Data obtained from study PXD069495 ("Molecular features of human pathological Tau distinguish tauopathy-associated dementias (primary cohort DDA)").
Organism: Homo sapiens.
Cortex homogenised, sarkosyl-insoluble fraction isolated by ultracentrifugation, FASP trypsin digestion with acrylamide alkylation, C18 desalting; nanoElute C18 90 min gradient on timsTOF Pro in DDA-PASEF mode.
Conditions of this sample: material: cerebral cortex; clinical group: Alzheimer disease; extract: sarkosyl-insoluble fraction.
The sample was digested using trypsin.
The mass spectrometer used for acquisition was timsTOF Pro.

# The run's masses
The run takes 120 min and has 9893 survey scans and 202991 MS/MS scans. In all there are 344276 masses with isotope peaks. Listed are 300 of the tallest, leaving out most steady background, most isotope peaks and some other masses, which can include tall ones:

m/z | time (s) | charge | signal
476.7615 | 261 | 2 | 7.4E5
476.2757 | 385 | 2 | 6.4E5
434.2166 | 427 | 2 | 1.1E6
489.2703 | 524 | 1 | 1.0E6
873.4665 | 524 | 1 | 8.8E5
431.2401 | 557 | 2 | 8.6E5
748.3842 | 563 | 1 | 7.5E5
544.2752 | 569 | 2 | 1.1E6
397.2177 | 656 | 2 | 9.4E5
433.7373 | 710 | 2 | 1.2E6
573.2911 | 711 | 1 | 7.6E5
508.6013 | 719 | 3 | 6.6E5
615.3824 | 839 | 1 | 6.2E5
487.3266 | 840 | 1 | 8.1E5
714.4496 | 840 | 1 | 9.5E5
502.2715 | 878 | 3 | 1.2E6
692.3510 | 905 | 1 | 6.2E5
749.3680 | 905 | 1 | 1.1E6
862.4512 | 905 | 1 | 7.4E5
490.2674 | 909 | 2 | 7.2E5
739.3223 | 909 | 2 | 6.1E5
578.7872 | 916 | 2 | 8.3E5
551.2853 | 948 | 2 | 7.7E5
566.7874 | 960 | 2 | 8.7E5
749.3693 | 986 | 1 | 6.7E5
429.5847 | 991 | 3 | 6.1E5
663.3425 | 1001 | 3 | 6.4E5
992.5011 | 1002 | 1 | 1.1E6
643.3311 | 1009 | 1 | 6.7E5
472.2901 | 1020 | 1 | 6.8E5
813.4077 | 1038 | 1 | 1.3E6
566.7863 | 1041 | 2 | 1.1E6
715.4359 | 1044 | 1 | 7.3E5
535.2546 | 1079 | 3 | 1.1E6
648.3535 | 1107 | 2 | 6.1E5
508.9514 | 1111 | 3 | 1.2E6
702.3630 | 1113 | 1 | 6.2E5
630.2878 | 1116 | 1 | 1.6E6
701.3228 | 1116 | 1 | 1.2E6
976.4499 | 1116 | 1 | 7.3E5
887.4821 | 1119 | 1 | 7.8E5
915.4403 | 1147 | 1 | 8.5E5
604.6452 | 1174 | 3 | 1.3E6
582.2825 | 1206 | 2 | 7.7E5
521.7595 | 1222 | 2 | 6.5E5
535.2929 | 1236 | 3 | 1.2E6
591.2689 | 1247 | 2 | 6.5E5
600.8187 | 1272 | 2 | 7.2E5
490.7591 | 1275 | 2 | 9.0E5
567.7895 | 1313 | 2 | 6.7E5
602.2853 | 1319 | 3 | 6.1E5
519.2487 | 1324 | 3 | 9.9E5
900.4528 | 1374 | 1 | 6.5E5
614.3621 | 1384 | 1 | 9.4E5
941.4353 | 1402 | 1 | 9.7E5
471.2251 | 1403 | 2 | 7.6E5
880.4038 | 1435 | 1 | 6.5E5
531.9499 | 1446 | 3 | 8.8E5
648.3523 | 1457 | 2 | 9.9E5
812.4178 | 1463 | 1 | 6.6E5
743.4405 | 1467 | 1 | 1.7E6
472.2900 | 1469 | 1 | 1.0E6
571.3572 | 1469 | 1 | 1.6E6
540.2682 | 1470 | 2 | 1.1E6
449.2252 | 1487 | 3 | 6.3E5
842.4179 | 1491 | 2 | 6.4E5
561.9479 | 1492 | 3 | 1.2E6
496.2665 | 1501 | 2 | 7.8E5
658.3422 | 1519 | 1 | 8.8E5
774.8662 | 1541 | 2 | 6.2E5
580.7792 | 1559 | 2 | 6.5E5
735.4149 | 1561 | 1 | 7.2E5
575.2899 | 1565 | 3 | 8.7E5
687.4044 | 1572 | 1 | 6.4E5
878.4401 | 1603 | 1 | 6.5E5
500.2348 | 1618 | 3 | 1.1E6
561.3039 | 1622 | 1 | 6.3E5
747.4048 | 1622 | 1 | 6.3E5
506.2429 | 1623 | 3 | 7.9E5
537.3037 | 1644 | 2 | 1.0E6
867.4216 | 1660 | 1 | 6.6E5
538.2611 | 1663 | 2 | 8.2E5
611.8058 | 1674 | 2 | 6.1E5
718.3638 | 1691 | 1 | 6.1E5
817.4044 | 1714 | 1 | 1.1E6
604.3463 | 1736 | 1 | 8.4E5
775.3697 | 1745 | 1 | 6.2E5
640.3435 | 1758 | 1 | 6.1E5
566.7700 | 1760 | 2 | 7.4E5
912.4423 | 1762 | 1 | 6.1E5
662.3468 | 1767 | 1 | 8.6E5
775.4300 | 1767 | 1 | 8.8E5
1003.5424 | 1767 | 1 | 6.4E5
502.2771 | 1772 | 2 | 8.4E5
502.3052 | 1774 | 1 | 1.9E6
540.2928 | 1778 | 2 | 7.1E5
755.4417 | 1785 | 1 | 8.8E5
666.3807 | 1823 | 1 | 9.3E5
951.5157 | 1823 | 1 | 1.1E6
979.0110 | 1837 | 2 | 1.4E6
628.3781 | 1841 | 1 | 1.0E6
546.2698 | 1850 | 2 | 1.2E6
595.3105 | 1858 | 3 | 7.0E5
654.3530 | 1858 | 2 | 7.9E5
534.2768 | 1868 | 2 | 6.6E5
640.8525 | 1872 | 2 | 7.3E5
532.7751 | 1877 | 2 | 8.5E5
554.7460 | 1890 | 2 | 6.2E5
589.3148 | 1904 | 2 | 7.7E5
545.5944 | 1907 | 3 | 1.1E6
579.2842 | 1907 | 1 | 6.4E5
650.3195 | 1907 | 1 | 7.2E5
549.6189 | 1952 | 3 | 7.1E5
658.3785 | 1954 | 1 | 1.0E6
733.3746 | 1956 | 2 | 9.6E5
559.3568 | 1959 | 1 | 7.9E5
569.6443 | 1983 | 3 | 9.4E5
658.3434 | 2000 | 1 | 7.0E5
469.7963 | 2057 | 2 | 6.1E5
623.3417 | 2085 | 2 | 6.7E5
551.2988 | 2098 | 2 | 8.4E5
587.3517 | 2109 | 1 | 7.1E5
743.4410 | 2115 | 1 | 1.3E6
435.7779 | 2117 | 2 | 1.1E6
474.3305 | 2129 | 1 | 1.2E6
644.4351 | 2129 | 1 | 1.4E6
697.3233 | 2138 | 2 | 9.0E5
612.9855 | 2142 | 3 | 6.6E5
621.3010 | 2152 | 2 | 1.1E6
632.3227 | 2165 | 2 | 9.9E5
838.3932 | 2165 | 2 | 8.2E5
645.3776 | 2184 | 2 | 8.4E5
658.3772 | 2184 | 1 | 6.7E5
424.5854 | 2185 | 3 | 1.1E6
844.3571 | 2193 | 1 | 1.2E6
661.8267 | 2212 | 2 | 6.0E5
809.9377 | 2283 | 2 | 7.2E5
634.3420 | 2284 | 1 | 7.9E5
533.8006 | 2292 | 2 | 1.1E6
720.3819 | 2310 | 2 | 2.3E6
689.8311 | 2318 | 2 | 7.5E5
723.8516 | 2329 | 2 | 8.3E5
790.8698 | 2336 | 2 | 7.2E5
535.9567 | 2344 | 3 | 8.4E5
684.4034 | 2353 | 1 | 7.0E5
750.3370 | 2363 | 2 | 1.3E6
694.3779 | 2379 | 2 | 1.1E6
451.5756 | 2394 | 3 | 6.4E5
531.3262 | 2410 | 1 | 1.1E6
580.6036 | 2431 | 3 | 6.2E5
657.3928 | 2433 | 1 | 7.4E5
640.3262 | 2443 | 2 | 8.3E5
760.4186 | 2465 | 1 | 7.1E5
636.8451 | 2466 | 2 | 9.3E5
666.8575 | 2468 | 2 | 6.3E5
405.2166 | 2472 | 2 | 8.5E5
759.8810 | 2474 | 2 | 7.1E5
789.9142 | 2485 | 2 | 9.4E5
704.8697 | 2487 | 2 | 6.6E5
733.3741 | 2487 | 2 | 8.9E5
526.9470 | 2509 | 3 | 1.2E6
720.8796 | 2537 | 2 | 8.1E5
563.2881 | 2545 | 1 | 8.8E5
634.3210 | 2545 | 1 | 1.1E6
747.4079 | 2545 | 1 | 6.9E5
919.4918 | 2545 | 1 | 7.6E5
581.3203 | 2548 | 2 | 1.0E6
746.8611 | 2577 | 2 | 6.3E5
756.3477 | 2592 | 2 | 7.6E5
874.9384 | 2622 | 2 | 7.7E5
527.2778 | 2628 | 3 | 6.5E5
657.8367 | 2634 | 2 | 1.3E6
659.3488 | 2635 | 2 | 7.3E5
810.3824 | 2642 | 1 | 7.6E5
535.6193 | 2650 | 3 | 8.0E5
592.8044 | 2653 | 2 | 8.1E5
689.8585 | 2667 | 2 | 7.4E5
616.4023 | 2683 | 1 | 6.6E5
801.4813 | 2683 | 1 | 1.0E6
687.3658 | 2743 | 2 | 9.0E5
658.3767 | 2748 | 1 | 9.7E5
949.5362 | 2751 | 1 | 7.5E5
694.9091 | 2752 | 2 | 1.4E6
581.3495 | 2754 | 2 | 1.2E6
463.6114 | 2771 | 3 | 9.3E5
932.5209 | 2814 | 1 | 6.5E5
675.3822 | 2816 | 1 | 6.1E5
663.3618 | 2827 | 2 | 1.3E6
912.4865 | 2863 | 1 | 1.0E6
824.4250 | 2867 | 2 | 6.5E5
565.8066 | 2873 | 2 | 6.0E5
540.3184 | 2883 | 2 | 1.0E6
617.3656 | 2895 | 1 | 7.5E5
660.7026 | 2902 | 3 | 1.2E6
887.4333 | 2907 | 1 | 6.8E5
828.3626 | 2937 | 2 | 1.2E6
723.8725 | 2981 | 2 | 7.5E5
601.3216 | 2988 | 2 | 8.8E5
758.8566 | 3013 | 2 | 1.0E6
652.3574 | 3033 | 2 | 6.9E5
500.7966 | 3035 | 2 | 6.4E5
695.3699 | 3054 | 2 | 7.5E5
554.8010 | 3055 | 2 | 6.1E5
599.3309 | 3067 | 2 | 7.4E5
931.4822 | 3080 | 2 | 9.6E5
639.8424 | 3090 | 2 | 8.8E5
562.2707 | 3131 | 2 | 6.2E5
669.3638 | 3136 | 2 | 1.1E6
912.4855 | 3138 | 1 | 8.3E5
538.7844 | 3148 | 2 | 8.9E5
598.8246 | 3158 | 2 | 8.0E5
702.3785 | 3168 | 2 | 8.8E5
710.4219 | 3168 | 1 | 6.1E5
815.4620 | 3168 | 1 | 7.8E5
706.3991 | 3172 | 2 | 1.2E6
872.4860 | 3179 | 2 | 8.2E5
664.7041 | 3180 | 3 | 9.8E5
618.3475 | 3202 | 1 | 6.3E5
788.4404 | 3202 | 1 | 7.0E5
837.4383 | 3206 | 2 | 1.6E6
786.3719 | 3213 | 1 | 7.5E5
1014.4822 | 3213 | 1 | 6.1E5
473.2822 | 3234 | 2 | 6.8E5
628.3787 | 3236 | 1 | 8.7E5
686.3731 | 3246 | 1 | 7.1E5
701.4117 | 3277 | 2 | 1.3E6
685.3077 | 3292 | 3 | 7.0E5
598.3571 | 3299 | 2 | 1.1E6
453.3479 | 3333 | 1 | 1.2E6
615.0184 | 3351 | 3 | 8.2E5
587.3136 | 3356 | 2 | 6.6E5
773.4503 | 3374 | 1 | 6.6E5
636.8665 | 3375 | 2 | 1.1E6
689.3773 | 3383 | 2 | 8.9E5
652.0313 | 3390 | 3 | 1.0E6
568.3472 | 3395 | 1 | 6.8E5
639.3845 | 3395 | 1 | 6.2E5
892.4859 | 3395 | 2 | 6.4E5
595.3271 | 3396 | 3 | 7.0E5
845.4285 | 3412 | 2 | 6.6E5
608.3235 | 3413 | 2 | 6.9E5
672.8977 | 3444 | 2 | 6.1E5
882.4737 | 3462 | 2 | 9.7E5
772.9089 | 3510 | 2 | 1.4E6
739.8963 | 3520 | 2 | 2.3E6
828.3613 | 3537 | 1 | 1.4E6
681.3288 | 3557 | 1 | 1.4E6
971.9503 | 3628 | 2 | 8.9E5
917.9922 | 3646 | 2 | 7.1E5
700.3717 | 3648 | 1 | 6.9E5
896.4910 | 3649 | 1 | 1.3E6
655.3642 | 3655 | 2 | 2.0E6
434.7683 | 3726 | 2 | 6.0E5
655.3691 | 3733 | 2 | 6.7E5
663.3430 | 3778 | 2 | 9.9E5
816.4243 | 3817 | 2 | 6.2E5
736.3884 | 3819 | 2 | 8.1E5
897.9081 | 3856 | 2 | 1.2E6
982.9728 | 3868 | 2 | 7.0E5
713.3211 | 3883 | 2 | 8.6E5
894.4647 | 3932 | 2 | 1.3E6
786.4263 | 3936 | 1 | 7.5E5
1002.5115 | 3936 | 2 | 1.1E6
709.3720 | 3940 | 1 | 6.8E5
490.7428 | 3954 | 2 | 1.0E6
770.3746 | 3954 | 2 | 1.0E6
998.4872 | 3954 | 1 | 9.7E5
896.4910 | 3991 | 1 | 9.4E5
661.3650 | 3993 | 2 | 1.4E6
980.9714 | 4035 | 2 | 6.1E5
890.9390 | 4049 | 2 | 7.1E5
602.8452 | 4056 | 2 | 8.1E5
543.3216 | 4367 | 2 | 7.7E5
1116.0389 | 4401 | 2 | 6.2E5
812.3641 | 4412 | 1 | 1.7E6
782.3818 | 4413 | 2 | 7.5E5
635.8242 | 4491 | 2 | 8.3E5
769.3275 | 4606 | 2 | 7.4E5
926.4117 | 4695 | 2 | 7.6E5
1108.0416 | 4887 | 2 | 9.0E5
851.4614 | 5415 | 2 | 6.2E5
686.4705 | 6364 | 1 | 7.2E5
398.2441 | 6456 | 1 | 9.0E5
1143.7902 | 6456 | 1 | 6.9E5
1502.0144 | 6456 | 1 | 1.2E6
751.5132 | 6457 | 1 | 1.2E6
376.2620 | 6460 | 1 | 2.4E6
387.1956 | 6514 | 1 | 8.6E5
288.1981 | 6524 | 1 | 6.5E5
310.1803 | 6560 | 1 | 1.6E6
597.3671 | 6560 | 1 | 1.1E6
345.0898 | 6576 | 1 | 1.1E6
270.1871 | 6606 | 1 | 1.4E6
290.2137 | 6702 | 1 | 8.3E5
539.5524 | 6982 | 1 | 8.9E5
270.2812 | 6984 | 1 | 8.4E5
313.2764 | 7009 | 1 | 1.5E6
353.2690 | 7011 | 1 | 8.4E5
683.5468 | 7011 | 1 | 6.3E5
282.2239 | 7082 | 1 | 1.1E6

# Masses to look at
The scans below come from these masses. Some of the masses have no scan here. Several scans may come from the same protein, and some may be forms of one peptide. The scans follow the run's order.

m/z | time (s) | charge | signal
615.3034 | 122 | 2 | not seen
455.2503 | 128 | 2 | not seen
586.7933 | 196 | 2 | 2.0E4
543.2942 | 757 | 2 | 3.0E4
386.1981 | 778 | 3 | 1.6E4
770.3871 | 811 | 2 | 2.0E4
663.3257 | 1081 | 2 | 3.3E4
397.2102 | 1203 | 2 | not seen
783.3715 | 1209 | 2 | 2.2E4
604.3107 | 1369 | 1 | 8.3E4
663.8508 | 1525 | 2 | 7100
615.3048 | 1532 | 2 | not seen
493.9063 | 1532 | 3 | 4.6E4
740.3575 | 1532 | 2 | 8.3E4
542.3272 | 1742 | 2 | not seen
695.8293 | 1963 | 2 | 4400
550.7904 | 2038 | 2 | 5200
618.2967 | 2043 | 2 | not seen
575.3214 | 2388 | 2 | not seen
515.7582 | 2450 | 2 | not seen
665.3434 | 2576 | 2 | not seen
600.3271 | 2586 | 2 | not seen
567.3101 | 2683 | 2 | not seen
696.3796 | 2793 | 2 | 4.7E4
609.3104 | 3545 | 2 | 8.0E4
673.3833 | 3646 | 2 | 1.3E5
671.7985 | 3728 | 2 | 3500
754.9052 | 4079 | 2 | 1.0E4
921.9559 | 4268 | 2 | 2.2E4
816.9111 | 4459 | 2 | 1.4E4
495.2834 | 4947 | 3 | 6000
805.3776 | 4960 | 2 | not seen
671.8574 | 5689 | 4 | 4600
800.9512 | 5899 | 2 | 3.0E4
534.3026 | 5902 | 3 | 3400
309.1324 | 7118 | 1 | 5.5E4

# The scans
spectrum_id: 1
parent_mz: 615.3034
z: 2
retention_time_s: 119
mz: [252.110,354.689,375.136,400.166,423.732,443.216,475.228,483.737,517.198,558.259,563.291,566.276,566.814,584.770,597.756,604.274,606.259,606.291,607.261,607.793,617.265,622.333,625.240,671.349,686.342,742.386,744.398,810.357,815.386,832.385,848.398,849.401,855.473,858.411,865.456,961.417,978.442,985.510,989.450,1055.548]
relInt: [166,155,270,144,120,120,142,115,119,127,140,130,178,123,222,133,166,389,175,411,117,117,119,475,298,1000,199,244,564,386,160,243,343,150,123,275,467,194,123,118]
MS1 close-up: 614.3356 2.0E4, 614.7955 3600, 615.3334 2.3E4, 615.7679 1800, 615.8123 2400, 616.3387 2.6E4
Assignments:
742.386 y7
671.349 y6
978.442 b9-H2O
606.291 p-H2O(2+)
855.473 y8
375.136 b3
810.357 b7
1055.548 y10
Hits:
1) C[Propionamide]AEIAHNVSSK - 99%

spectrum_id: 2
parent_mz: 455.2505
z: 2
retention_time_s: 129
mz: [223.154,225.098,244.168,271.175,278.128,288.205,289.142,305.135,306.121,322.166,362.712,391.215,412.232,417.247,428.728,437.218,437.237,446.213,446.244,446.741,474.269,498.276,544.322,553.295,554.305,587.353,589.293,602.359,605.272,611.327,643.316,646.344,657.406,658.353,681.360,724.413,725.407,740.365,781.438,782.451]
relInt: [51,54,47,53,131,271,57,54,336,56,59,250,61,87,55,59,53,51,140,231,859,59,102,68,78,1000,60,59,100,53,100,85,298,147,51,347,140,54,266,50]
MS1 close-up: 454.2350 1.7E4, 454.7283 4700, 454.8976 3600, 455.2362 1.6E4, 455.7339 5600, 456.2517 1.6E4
Assignments:
587.353 y5
474.269 y4
724.413 y6
306.121 b3-NH3
288.205 y2
781.438 y7
391.215 y7(2+)
446.741 p-NH3(2+)
446.244 p-H2O(2+)
605.272 b6-NH3
417.247 y3
362.712 y6(2+)
437.218 internal-HLGE
305.135 b3-H2O
271.175 y2-NH3
Hits:
1) QGHLGEIR - 99%

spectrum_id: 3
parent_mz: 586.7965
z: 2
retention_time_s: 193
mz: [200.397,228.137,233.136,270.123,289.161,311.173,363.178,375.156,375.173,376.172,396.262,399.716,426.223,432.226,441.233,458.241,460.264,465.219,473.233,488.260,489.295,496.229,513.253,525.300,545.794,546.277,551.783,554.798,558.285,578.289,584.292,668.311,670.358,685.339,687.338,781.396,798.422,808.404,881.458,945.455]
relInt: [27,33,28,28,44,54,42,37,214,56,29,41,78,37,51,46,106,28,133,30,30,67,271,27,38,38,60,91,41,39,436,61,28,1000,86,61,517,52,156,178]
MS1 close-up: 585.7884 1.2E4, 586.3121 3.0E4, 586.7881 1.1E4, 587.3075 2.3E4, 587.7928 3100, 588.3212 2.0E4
Assignments:
685.339 y6
798.422 y7
584.292 y5
513.253 y4
375.173 b4
945.455 y8
881.458 y8-CH4SO
473.233 y8(2+)
460.264 a5
554.798 p-CH4SO(2+)
426.223 y3
496.229 y4-NH3
781.396 y7-NH3
668.311 y6-NH3
311.173 b4-CH4SO
441.233 y8-CH4SO(2+)
289.161 y2
399.716 y7(2+)
578.289 p-NH3(2+)
228.137 b3
488.260 b5
525.300 b6-CH4SO
Hits:
1) AGVM[Oxidation]ITASHNR - 99%

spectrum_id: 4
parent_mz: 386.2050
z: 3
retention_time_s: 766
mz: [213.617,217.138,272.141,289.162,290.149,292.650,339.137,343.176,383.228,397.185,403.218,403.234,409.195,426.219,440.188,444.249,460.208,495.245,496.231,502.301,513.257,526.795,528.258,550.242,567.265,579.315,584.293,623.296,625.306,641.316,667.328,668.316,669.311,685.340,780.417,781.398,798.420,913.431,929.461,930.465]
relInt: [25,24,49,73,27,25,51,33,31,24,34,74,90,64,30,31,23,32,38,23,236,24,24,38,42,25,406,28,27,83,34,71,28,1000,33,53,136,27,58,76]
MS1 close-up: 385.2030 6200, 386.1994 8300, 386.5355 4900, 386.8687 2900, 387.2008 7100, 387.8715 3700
Against scan 3, this peptide measures about 15.99 Da lighter. The peaks in common include that scan's y2, y3, y4, y5, y6 and y7. Shifted by that mass: scan 3's y8 to 929.461.
Assignments:
685.340 y6
584.293 y5
513.257 y4
798.420 y7
409.195 y3-NH3
289.162 y2
668.316 y6-NH3
426.219 y3
929.461 y8
781.398 y7-NH3
567.265 y5-NH3
496.231 y4-NH3
667.328 y6-H2O
343.176 y6(2+)
780.417 y7-H2O
495.245 y4-H2O
292.650 y5(2+)
213.617 y3(2+)
397.185 internal-TASH
Hits:
1) AGVMITASHNR - 99%

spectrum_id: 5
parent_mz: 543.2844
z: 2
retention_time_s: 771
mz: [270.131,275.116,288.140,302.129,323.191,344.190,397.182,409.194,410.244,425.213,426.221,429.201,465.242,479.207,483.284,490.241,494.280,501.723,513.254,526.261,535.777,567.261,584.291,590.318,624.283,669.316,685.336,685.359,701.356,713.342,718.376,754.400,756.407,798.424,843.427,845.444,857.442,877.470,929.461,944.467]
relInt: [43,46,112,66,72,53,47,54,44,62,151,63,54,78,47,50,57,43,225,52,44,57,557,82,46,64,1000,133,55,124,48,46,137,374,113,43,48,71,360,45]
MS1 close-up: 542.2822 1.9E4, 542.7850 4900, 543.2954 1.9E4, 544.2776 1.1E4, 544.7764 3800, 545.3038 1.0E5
Compared with scan 4, this peptide measures about 71.04 Da lighter. Shared peaks include scan 4's y3, y4, y5, y6, y7 and y8.
Assignments:
685.336 y6
584.291 y5
798.424 y7
929.461 y8
513.254 y4
426.221 y3
288.140 b3
567.261 y5-NH3
409.194 y3-NH3
465.242 y8(2+)
397.182 internal-TASH
270.131 b3-H2O
Hits:
1) GVMITASHNR - 99%

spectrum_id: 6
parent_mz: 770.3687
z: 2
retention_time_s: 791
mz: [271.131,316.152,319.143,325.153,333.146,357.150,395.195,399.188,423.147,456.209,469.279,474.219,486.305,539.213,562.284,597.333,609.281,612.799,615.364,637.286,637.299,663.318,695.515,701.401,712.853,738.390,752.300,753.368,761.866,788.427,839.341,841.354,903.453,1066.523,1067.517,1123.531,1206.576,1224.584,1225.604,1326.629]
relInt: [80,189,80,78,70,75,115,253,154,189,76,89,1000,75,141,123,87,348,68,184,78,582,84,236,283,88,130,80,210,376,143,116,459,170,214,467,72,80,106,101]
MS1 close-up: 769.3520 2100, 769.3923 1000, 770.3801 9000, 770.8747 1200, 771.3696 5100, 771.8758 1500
Assignments:
486.305 y4
663.318 y12(2+)
1123.531 y10
903.453 y8
788.427 y7
612.799 y11(2+)
712.853 y13(2+)
399.188 b4-H2O
701.401 y6
761.866 p-NH3(2+)
316.152 b3
456.209 b5-H2O
637.286 b6
1066.523 y9
839.341 b8
562.284 y10(2+)
752.300 b7
597.333 y5-NH3
474.219 b5
1224.584 y11
469.279 y4-NH3
1206.576 y11-H2O
Hits:
1) DVTTGYDSSQPNKK - 99%

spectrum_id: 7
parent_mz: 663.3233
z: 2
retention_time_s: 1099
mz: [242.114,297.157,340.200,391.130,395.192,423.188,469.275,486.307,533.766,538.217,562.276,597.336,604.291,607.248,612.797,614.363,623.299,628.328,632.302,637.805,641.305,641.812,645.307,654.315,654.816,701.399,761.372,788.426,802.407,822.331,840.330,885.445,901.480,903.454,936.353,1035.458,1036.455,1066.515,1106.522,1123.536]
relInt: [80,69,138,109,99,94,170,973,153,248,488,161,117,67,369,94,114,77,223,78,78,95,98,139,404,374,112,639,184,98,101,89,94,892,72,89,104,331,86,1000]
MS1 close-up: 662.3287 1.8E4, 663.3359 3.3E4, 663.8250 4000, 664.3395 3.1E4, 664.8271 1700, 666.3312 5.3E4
Compared with scan 6, this peptide measures about 214.09 Da lighter. Shared peaks include that scan's y4, y6, y7, y8, y9, y10, y10(2+) and y11(2+). Moved by the same mass: scan 6's b6 to 423.188 (b4 here), b7 to 538.217 (b5 here).
Assignments:
1123.536 y10
486.307 y4
903.454 y8
788.426 y7
562.276 y10(2+)
654.816 p-NH3(2+)
701.399 y6
612.797 y11(2+)
1066.515 y9
538.217 b5
469.275 y4-NH3
597.336 y5-NH3
533.766 y9(2+)
654.315 p-H2O(2+)
340.200 internal-PNK
604.291 y11-NH3(2+)
840.330 b8
395.192 a4
822.331 b8-H2O
423.188 b4
614.363 y5
885.445 y8-H2O
1106.522 y10-NH3
242.114 b3-H2O
Hits:
1) TTGYDSSQPNKK - 99%

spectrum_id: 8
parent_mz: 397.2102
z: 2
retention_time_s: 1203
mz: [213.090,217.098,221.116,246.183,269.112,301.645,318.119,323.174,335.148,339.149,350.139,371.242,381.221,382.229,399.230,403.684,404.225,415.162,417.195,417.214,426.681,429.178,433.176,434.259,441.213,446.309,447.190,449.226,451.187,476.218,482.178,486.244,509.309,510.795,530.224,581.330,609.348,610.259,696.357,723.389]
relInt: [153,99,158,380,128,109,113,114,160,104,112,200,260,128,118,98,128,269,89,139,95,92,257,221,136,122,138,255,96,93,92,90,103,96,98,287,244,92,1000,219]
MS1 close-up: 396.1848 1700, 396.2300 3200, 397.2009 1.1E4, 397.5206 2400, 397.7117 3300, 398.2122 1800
Assignments:
696.357 y6
246.183 y2
581.330 y5
434.259 y4
213.090 b2
447.190 b4
350.139 internal-DFS
530.224 b5-H2O
451.187 internal-DFST
429.178 b4-H2O
Hits:
1) PDFSTVK - 95%

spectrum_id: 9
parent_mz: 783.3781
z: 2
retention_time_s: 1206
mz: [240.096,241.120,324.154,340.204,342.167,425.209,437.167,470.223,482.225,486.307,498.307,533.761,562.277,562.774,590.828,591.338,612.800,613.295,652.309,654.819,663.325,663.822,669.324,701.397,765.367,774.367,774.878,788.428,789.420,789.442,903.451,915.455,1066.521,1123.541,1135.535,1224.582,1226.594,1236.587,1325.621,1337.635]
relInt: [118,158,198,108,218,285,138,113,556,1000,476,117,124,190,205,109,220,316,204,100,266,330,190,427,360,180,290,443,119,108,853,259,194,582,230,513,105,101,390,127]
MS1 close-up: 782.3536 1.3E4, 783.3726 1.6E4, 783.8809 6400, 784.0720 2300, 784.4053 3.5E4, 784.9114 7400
Compared with scan 6, the neutral mass is about 26.02 Da heavier. The peaks in common include scan 6's y7, y8, y9, y10, y10(2+), y11, y11(2+) and y12(2+). Moved by the same mass: scan 6's b3 to 342.167.
Assignments:
486.307 y4
903.451 y8
1123.541 y10
482.225 b5-H2O
1224.582 y11
788.428 y7
701.397 y6
1325.621 y12
663.822 y12(2+) iso1
425.209 b4-H2O
663.325 y12(2+)
612.800 y11(2+)
342.167 b3
324.154 b3-H2O
1066.521 y9
774.367 p-H2O(2+)
241.120 b2
437.167 internal-TGYD
562.277 y10(2+)
533.761 y9(2+)
654.819 y12-NH3(2+)
Hits:
1) [Delta:H(2)C(2)]-DVTTGYDSSQPNKK - 90%

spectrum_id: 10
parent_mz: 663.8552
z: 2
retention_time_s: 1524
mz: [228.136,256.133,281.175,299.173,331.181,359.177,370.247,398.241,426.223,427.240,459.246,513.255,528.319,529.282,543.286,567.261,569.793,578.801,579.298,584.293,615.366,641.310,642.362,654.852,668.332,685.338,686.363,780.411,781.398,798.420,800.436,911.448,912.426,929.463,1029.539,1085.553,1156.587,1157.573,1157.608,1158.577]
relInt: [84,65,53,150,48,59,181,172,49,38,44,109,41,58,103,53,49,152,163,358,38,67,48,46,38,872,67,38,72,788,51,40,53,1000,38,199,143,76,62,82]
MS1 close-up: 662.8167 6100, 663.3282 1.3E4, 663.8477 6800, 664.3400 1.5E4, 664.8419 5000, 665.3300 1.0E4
Compared with scan 4, this peptide measures about 170.10 Da heavier. Recurring here: scan 4's y3, y4, y5, y6, y7 and y8.
Assignments:
929.463 y8
685.338 y6
798.420 y7
584.293 y5
1085.553 y10
370.247 a5
398.241 b5
579.298 y11(2+) iso1
578.801 y11(2+)
299.173 b4
1156.587 y11
513.255 y4
543.286 y10(2+)
228.136 internal-VAG
781.398 y7-NH3
359.177 internal-AGVM
529.282 b6
567.261 y5-NH3
912.426 y8-NH3
426.223 y3
569.793 y11-H2O(2+)
642.362 b7
654.852 p-H2O(2+)
911.448 y8-H2O
780.411 y7-H2O
Hits:
1) AVAGVMITASHNR - 99%

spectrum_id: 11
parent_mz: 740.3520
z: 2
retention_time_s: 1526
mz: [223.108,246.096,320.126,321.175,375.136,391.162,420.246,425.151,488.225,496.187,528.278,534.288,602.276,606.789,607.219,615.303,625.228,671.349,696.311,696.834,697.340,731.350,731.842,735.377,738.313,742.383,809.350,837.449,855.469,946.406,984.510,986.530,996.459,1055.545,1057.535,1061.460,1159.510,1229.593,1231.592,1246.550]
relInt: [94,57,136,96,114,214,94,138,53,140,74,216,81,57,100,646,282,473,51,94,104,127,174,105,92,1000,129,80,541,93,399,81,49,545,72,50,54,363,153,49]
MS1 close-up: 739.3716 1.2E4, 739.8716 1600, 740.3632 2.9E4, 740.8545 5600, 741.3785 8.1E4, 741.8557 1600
Relative to scan 1, this peptide measures about 250.10 Da heavier. Recurring here: scan 1's y6, y7, y8 and y10. Moved by the same mass: scan 1's b3 to 625.228 (b5 here).
Assignments:
742.383 y7
615.303 y11(2+)
1055.545 y10
855.469 y8
671.349 y6
984.510 y9
1229.593 y11
625.228 b5
534.288 y5
731.842 p-NH3(2+)
496.187 b4
425.151 b3
809.350 b7
731.350 p-H2O(2+)
375.136 internal-C[Propionamide]AE
697.340 y12(2+) iso1
607.219 b5-H2O
321.175 y3
420.246 y4
223.108 a2
696.834 y12(2+)
946.406 b8
738.313 b6
528.278 y10(2+)
606.789 y11-NH3(2+)
1159.510 b10
1246.550 b11
Hits:
1) SYC[Propionamide]AEIAHNVSSK - 99%

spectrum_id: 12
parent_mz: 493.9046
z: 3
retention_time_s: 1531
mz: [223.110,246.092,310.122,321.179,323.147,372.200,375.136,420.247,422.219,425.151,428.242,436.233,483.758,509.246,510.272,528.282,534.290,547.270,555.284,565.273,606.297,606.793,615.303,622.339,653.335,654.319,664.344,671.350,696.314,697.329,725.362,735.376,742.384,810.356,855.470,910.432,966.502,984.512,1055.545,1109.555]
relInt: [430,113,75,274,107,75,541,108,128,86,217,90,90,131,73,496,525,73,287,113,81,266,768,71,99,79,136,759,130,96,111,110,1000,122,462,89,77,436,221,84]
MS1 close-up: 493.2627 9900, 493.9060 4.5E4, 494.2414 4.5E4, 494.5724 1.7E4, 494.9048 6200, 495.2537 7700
Same neutral mass as scan 11, in a different charge state and at about the same time. Shared peaks include that scan's y5, y6, y7, y8, y9, y10, y10(2+) and y11(2+).
Assignments:
742.384 y7
615.303 y11(2+)
671.350 y6
375.136 internal-C[Propionamide]AE
534.290 y5
528.282 y10(2+)
855.470 y8
984.512 y9
223.110 a2
321.179 y3
606.793 y11-NH3(2+)
1055.545 y10
428.242 y8(2+)
422.219 internal-AHNV
246.092 internal-C[Propionamide]A
725.362 y7-NH3
420.247 y4
323.147 internal-AHN
653.335 y6-H2O
436.233 internal-IAHN
483.758 y9-H2O(2+)
425.151 b3
606.297 y11-H2O(2+)
654.319 y6-NH3
966.502 y9-H2O
Hits:
1) SYC[Propionamide]AEIAHNVSSK - 99%

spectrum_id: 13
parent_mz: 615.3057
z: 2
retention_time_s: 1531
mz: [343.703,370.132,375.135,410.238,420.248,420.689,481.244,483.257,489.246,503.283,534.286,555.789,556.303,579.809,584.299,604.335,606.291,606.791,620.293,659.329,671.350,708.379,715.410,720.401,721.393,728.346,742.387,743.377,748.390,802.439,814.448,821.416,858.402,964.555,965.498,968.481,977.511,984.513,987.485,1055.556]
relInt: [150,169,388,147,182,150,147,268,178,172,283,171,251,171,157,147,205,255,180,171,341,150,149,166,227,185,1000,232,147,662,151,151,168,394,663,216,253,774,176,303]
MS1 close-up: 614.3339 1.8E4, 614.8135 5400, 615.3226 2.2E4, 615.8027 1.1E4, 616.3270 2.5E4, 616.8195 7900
The same precursor as scan 1, but 24 min later. The peaks in common include that scan's b3, y6, y7 and y10.
Assignments:
742.387 y7
984.513 y9
375.135 b3
671.350 y6
1055.556 y10
534.286 y5
606.791 p-NH3(2+)
606.291 p-H2O(2+)
420.248 y4
Hits:
1) C[Propionamide]AEIAHNVSSK - 99%

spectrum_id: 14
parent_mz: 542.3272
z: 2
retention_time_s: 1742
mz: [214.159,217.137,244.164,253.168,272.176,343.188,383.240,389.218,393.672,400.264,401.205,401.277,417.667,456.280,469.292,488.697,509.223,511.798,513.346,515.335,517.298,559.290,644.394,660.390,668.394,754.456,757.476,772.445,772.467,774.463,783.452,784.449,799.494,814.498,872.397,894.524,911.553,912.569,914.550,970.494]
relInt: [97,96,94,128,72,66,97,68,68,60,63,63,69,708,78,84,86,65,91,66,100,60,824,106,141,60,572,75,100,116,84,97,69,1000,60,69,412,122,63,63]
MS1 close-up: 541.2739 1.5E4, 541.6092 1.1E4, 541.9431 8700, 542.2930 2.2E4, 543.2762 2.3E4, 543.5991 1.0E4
Assignments:
814.498 y7
644.394 y5
456.280 y8(2+)
757.476 y6
911.553 y8
668.394 internal-PGLMIR
383.240 y3-NH3
244.164 y2
513.346 y4
894.524 y8-NH3
400.264 y3
Hits:
1) ATPGLMIRPK - 99%

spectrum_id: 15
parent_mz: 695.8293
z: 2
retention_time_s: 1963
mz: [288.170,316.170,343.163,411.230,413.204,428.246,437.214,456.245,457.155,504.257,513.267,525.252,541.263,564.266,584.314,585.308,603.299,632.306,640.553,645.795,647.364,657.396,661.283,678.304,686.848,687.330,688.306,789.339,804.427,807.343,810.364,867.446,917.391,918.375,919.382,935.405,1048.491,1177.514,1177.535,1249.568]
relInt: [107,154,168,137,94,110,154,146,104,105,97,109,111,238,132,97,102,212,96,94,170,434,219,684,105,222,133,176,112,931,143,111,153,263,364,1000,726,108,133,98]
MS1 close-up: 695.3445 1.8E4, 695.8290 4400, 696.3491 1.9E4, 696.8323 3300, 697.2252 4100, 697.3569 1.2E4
Assignments:
935.405 y7
807.343 y6
1048.491 y8
678.304 y5
918.375 y7-NH3
564.266 y4
661.283 y5-NH3
789.339 y6-H2O
343.163 b4
316.170 y2-NH3
917.391 y7-H2O
456.245 b5
810.364 b8-NH3
1177.535 y9
584.314 b6
Hits:
1) AAAELQENGC[Propionamide]WK - 99%

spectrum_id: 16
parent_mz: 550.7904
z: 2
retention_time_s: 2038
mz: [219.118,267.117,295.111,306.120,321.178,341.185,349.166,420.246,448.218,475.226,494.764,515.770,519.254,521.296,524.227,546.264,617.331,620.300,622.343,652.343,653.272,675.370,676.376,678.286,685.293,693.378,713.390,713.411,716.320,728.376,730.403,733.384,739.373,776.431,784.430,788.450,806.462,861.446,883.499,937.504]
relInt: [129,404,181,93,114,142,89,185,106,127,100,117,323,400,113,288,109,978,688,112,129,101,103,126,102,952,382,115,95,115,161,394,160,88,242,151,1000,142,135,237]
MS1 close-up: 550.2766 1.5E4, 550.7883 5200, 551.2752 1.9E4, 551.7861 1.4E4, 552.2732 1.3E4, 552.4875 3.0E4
Assignments:
806.462 y8
693.378 y7
622.343 y6
267.117 a2
521.296 y5
937.504 y9
420.246 y4
295.111 b2
788.450 y8-H2O
321.178 y3
675.370 y7-H2O
Hits:
1) YMLATTVSSK - 99%

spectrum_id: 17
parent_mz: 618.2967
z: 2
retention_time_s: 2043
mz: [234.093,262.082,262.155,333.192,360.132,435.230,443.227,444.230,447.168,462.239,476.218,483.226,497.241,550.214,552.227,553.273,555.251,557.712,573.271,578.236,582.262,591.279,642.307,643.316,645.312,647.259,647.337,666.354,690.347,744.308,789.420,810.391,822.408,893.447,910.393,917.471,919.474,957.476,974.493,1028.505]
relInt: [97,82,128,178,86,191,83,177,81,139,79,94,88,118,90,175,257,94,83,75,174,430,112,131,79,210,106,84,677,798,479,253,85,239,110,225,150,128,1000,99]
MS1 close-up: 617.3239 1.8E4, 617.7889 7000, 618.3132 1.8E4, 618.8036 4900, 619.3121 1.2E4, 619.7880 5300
Assignments:
974.493 y8
690.347 y5
789.420 y6
591.279 y4
917.471 y7
333.192 y2
444.230 y3-H2O
462.239 y3
957.476 y8-NH3
234.093 a2
360.132 internal-C[Propionamide]GQ
573.271 y4-H2O
262.082 b2
447.168 b4
645.312 b6
Hits:
1) SC[Propionamide]GQVVEEWK - 99%

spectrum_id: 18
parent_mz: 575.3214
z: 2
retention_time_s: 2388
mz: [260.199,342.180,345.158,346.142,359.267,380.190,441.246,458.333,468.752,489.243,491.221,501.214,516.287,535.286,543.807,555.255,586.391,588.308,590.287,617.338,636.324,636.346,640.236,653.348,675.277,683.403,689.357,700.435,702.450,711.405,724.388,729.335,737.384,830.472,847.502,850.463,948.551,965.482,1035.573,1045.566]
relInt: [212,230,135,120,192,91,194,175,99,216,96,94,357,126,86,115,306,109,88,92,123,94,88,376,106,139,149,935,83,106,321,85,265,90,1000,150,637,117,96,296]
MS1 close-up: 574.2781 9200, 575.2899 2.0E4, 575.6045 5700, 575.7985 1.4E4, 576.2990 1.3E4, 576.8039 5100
Assignments:
847.502 y7
700.435 y6
948.551 y8
586.391 y5
489.243 internal-FNQV
260.199 y2
441.246 internal-NQVV
359.267 y3
458.333 y4
683.403 y6-NH3
675.277 b6-NH3
1035.573 y9
491.221 internal-TFNQ
830.472 y7-NH3
Hits:
1) NSTFNQVVLK - 99%

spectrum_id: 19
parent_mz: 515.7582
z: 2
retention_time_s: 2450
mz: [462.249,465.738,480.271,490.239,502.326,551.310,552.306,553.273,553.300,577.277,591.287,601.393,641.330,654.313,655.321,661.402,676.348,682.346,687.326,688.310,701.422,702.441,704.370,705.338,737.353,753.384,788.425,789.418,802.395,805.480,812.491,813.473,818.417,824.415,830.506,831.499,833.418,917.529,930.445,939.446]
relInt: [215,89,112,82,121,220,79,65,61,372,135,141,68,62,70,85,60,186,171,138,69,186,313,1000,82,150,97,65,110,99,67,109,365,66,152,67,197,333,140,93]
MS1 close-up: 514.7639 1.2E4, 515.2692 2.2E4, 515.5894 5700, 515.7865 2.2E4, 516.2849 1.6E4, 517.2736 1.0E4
Assignments:
705.338 y5
577.277 y4
818.417 y6
462.249 y3
682.346 b6
687.326 y5-H2O
688.310 y5-NH3
Hits:
1) DPLQDIC[Propionamide]R - 99%

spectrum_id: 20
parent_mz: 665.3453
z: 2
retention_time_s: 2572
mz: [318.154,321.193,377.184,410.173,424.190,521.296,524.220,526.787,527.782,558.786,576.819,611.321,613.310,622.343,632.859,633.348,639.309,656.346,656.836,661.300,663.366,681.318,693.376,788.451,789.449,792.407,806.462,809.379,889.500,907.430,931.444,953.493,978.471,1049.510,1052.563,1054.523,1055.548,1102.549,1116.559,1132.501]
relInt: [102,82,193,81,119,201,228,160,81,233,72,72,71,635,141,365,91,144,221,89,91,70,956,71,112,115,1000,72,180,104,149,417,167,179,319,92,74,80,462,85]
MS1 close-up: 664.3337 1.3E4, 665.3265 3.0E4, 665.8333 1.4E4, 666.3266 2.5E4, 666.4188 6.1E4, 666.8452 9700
Compared with scan 16, this peptide measures about 229.11 Da heavier. The peaks in common include that scan's y5, y6, y7 and y8. Moved by the same mass: scan 16's b2 to 524.220 (b4 here).
Assignments:
806.462 y8
693.376 y7
622.343 y6
1116.559 y10
953.493 y9
1052.563 y10-CH4SO
558.786 y10(2+)
524.220 b4
656.836 p-NH3(2+)
521.296 y5
377.184 b3
889.500 y9-CH4SO
526.787 y10-CH4SO(2+)
656.346 p-H2O(2+)
424.190 internal-YM[Oxidation]L
789.449 y8-NH3
410.173 internal-VYM[Oxidation]
809.379 b7
788.451 y8-H2O
Hits:
1) NVYM[Oxidation]LATTVSSK - 99%

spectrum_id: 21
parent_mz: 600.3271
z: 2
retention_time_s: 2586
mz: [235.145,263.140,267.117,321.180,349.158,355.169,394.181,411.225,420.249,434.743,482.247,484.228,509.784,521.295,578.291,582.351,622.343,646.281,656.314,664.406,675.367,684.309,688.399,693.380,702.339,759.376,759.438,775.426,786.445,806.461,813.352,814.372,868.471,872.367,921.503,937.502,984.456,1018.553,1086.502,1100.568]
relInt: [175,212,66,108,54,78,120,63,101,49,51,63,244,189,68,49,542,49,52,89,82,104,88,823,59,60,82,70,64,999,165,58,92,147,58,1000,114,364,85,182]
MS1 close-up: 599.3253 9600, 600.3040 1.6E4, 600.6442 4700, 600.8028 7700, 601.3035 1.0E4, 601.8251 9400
Compared with scan 16, the neutral mass is about 99.07 Da heavier. Shared peaks include that scan's y3, y4, y5, y6, y7, y8 and y9. Shifted by that mass: scan 16's b2 to 394.181 (b3 here).
Assignments:
937.502 y9
806.461 y8
693.380 y7
622.343 y6
263.140 b2
521.295 y5
1100.568 y10
235.145 a2
394.181 b3
321.180 y3
420.249 y4
675.367 y7-H2O
Hits:
1) VYMLATTVSSK - 99%

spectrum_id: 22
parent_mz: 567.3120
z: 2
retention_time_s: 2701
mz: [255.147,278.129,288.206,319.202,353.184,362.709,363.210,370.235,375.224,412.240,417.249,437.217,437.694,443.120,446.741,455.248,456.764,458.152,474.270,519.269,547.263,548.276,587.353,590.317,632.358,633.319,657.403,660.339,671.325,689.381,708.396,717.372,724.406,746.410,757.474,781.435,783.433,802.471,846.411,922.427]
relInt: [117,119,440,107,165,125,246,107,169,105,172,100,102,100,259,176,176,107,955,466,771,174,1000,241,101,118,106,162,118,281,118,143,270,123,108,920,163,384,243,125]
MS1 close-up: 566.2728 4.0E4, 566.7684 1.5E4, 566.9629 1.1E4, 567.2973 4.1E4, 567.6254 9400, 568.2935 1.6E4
Compared with scan 2, this peptide measures about 224.12 Da heavier. Recurring here: scan 2's y2, y3, y4, y5, y6, y6(2+) and y7.
Assignments:
587.353 y5
474.270 y4
781.435 y7
547.263 b5
519.269 a5
288.206 y2
724.406 y6
446.741 y8-NH3(2+)
846.411 b8
455.248 y8(2+)
417.249 y3
353.184 b3
660.339 b6
717.372 b7
362.709 y6(2+)
632.358 a6
437.217 internal-HLGE
Hits:
1) [Gln->pyro-Glu]-QLQGHLGEIR - 99%

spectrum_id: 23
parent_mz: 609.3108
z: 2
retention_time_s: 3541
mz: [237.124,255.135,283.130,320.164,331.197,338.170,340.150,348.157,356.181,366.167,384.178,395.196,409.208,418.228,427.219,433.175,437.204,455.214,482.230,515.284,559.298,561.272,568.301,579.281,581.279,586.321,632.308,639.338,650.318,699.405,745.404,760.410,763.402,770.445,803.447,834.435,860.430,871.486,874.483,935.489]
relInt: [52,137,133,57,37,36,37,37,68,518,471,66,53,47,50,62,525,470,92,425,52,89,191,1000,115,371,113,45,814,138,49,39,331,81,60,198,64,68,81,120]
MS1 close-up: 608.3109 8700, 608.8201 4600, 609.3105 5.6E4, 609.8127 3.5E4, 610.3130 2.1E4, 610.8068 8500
Assignments: none made
Hits: unknown

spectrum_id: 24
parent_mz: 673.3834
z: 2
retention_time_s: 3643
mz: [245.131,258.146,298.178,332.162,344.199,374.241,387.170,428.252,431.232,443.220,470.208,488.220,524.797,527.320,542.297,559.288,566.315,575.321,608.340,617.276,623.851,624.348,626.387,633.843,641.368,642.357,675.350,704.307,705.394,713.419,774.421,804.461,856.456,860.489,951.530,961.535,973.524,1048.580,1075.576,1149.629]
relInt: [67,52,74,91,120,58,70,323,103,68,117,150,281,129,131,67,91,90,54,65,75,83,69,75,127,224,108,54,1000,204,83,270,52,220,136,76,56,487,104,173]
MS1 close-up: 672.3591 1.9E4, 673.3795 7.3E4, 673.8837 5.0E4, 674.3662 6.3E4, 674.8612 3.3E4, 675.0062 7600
Assignments:
705.394 y6
1048.580 y9
428.252 y4-NH3
524.797 y9(2+)
804.461 y7
1149.629 y10
951.530 y8
542.297 b5
641.368 b6
344.199 internal-PFV
675.350 internal-PFVPYA
431.232 internal-VPYA
332.162 internal-PYA
566.315 y10-H2O(2+)
575.321 y10(2+)
624.348 y11(2+) iso1
623.851 y11(2+)
298.178 b3
559.288 internal-PYAVQ
245.131 internal-PF
374.241 y3
608.340 y5
258.146 y2-NH3
Hits:
1) VPTPFVPYAVQK - 99%

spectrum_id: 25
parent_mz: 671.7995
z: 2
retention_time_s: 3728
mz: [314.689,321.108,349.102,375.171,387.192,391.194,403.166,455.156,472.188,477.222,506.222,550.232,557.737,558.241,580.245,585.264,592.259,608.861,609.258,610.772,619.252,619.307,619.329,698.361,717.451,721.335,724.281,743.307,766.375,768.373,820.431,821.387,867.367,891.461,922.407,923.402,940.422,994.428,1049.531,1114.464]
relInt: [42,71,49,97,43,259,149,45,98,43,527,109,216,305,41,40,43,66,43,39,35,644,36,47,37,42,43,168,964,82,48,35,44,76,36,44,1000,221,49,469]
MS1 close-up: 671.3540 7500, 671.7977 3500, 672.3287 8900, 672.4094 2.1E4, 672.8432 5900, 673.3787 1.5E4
Assignments:
940.422 y7
766.375 y6
619.307 y5
506.222 y4
1114.464 y8
391.194 y3
557.737 y8(2+)
403.166 b3
550.232 internal-C[Propionamide]FLD
375.171 a3
321.108 internal-C[Propionamide]C[Propionamide]-CO
349.102 internal-C[Propionamide]C[Propionamide]
923.402 y7-NH3
609.258 internal-LC[Propionamide]C[Propionamide]F
724.281 b5
922.407 y7-H2O
Hits:
1) DLC[Propionamide]C[Propionamide]FLDSER - 99%

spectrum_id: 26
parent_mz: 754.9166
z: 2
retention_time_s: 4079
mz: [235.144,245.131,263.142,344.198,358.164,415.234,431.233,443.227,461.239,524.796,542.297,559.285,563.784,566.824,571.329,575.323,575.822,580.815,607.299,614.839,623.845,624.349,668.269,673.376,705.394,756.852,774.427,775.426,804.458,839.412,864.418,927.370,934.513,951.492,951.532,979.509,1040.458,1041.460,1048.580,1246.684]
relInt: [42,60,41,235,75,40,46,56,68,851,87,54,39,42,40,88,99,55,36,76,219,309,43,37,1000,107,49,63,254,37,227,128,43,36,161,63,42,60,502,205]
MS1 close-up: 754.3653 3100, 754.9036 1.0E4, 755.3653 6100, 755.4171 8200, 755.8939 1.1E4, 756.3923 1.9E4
Relative to scan 24, the neutral mass is about 163.07 Da heavier. Shared peaks include scan 24's y6, y7, y8, y9, y9(2+), y10(2+) and y11(2+). Moved by the same mass: scan 24's b3 to 461.239 (b4 here).
Assignments:
705.394 y6
524.796 y9(2+)
1048.580 y9
624.349 y11(2+) iso1
804.458 y7
344.198 internal-PFV
623.845 y11(2+)
1246.684 y11
951.532 y8
575.822 y10(2+) iso1
575.323 y10(2+)
542.297 internal-PTPFV
614.839 y11-H2O(2+)
461.239 b4
245.131 b2-H2O
443.227 b4-H2O
559.285 internal-PYAVQ
431.233 internal-VPYA
934.513 y8-NH3
235.144 a2
263.142 b2
673.376 y12(2+)
Hits:
1) YVPTPFVPYAVQK - 99%

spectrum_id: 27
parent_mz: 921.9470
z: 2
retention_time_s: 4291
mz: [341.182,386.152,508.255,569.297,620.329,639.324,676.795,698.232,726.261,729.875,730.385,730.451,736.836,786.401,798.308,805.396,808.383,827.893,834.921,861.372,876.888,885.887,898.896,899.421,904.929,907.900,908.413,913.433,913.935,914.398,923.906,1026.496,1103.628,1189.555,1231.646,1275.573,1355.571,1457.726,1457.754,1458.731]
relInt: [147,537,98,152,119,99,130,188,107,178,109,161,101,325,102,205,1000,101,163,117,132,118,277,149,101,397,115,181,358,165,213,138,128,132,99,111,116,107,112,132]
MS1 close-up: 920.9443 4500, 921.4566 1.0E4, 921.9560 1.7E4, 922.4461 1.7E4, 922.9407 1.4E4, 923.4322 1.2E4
Assignments:
386.152 b3
913.935 p-NH3(2+) iso1
786.401 y14(2+)
913.433 p-NH3(2+)
834.921 y15(2+)
730.451 y6
1355.571 b12
1457.754 y13
798.308 b7
1231.646 y11
Hits:
1) C[Propionamide]PNPEEGESVLELSLR - 90%

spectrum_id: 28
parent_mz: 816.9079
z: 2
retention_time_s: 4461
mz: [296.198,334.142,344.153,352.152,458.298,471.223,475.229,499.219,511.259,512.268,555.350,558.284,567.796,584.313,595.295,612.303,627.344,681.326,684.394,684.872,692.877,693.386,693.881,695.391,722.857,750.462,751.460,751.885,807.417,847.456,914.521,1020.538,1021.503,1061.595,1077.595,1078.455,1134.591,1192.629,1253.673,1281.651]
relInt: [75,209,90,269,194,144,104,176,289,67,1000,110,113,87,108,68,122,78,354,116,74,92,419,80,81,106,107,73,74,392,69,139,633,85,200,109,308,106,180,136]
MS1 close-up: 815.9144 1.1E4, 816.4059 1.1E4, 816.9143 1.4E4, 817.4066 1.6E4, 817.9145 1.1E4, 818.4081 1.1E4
Assignments:
555.350 y5
1021.503 y8
847.456 y7
684.394 y6
1134.591 y9
511.259 y8(2+)
352.152 b3
334.142 b3-H2O
458.298 y4
499.219 b4
471.223 a4
1281.651 y10
567.796 y9(2+)
1078.455 b8
722.857 y11(2+)
612.303 b5
Hits:
1) TSYFLC[Propionamide]YEPPTIK - 99%

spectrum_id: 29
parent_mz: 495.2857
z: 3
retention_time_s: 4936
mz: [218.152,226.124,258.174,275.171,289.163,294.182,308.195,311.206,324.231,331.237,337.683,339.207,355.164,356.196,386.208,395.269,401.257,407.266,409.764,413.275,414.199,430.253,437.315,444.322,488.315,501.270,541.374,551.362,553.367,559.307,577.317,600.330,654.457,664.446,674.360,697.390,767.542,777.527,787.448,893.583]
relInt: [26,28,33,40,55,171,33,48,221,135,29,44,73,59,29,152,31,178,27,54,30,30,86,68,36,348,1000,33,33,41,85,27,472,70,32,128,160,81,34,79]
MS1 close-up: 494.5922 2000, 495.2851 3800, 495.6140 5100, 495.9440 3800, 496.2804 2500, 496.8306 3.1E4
Assignments:
501.270 y4
697.390 y6
577.317 b5
289.163 b5(2+)
559.307 b5-H2O
275.171 y2
787.448 b7
674.360 b6
337.683 b6(2+)
386.208 y3-H2O
600.330 y5
Hits:
1) FGFKPPIPVPEQK - 99%

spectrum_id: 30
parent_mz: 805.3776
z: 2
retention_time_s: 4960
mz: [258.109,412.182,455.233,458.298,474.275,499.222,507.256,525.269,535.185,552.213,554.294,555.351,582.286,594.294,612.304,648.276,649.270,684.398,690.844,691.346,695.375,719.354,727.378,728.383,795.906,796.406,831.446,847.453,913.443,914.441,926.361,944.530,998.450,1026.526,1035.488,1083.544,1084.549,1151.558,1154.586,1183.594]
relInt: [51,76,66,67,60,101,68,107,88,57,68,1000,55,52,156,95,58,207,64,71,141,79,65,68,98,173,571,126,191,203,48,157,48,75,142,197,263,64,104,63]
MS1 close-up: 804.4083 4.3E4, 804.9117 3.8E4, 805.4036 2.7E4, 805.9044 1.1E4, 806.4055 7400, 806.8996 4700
Compared with scan 28, the neutral mass is about 23.06 Da lighter. Shared peaks include scan 28's b4, b5, y4, y5, y6 and y7. Shifted by that mass: scan 28's y8 to 998.450.
Assignments:
555.351 y5
684.398 y6
612.304 b5
847.453 y7
499.222 b4
458.298 y4
594.294 b5-H2O
998.450 y8
926.361 b7
Hits:
1) TSYFLC[Trioxidation]YEPPTIK - 90%

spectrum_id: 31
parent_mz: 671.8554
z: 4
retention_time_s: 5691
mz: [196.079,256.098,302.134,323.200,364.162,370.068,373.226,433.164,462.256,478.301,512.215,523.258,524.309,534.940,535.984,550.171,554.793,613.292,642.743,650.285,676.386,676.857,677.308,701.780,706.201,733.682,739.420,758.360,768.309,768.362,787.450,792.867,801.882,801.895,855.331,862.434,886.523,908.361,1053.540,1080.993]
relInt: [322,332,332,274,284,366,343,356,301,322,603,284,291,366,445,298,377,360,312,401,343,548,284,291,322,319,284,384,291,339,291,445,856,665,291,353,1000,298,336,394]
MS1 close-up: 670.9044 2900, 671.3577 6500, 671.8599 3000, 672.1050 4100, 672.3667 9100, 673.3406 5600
Assignments:
886.523 b8
801.882 y14(2+)
792.867 y14-H2O(2+)
862.434 y23(3+)
373.226 internal-FKP
676.386 b6
1053.540 y19(2+)
Hits:
1) VFGFKPPIPVPEQKDPDPDFSTVK - 60%
2) anything else - 40%

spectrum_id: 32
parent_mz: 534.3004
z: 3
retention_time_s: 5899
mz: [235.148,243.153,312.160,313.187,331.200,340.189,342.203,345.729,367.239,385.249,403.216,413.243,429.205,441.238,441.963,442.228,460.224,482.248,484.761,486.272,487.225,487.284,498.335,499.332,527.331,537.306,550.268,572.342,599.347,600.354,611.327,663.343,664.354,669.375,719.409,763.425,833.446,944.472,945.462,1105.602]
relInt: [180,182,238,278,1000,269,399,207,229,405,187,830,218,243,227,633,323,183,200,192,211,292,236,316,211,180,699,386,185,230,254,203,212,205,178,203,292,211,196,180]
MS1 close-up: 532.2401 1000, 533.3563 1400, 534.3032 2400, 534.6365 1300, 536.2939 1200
Assignments:
331.200 y3
413.243 b4
442.228 y4-NH3
342.203 b3
572.342 y5
833.446 y7
313.187 y3-H2O
441.238 y4-H2O
944.472 y8-H2O
945.462 y8-NH3
486.272 internal-FLQP
719.409 y6
Hits:
1) LIDALIENFLQPSK - 90%

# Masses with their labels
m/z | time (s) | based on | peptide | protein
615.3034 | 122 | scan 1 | C[Propionamide]AEIAHNVSSK | RPL32
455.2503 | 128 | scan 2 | QGHLGEIR | CCDC85B
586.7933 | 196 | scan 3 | AGVM[Oxidation]ITASHNR | PGM2L1
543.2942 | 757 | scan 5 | GVMITASHNR | PGM2L1
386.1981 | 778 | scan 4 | AGVMITASHNR | PGM2L1
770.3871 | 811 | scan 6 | DVTTGYDSSQPNKK | PGM2L1
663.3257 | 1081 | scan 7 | TTGYDSSQPNKK | PGM2L1
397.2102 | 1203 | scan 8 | PDFSTVK | PGM2L1
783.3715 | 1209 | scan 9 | [Delta:H(2)C(2)]-DVTTGYDSSQPNKK | PGM2L1
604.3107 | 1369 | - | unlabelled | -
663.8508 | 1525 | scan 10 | AVAGVMITASHNR | PGM2L1
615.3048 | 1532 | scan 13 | C[Propionamide]AEIAHNVSSK | RPL32
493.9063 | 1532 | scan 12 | SYC[Propionamide]AEIAHNVSSK | RPL32
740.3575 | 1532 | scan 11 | SYC[Propionamide]AEIAHNVSSK | RPL32
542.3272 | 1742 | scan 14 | ATPGLMIRPK | ATP1B2
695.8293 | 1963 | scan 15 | AAAELQENGC[Propionamide]WK | PGM2L1
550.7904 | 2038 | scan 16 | YMLATTVSSK | PGM2L1
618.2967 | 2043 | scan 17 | SC[Propionamide]GQVVEEWK | ATP1B2
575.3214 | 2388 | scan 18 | NSTFNQVVLK | RPL18
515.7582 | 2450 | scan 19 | DPLQDIC[Propionamide]R | PGM2L1
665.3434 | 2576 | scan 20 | NVYM[Oxidation]LATTVSSK | PGM2L1
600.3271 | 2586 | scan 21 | VYMLATTVSSK | PGM2L1
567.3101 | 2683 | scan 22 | [Gln->pyro-Glu]-QLQGHLGEIR | CCDC85B
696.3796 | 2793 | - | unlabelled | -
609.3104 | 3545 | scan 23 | unlabelled | -
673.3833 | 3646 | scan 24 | VPTPFVPYAVQK | PGM2L1
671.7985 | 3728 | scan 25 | DLC[Propionamide]C[Propionamide]FLDSER | CCDC85B
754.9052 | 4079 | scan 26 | YVPTPFVPYAVQK | PGM2L1
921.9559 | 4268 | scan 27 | C[Propionamide]PNPEEGESVLELSLR | PGM2L1
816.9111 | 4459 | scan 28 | TSYFLC[Propionamide]YEPPTIK | PGM2L1
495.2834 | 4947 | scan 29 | FGFKPPIPVPEQK | PGM2L1
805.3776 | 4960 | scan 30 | TSYFLC[Trioxidation]YEPPTIK | PGM2L1
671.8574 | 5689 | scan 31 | VFGFKPPIPVPEQKDPDPDFSTVK (uncertain) | PGM2L1, if the peptide is right
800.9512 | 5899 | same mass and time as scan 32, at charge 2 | LIDALIENFLQPSK | PGM2L1
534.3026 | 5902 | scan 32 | LIDALIENFLQPSK | PGM2L1
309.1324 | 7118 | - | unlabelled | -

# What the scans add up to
- Scans 1, 11, 12 and 13: 2 peptides of Large ribosomal subunit protein eL32 (RPL32, P62910). These scans cover residues 94-106 of its 135 residues.
- Scans 2, 22 and 25: 3 peptides of Coiled-coil domain-containing protein 85B (CCDC85B, Q15834). These scans cover residues 52-61 and 79-88 of its 202 residues.
- Scans 3, 4, 5, 6, 7, 8, 9, 10, 15, 16, 19, 20, 21, 24, 26, 27, 28, 29, 30 and 32: 17 peptides of Glucose 1,6-bisphosphate synthase (PGM2L1, Q6PCE3). These scans cover residues 151-163, 166-178, 230-237, 280-292, 296-318, 339-350, 381-392, 489-501, 530-543 and 601-614 of its 622 residues. Scan 31 may belong here too.
- Scans 14 and 17: 2 peptides of Sodium/potassium-transporting ATPase subunit beta-2 (ATP1B2, P14415). These scans cover residues 9-18 and 78-87 of its 290 residues.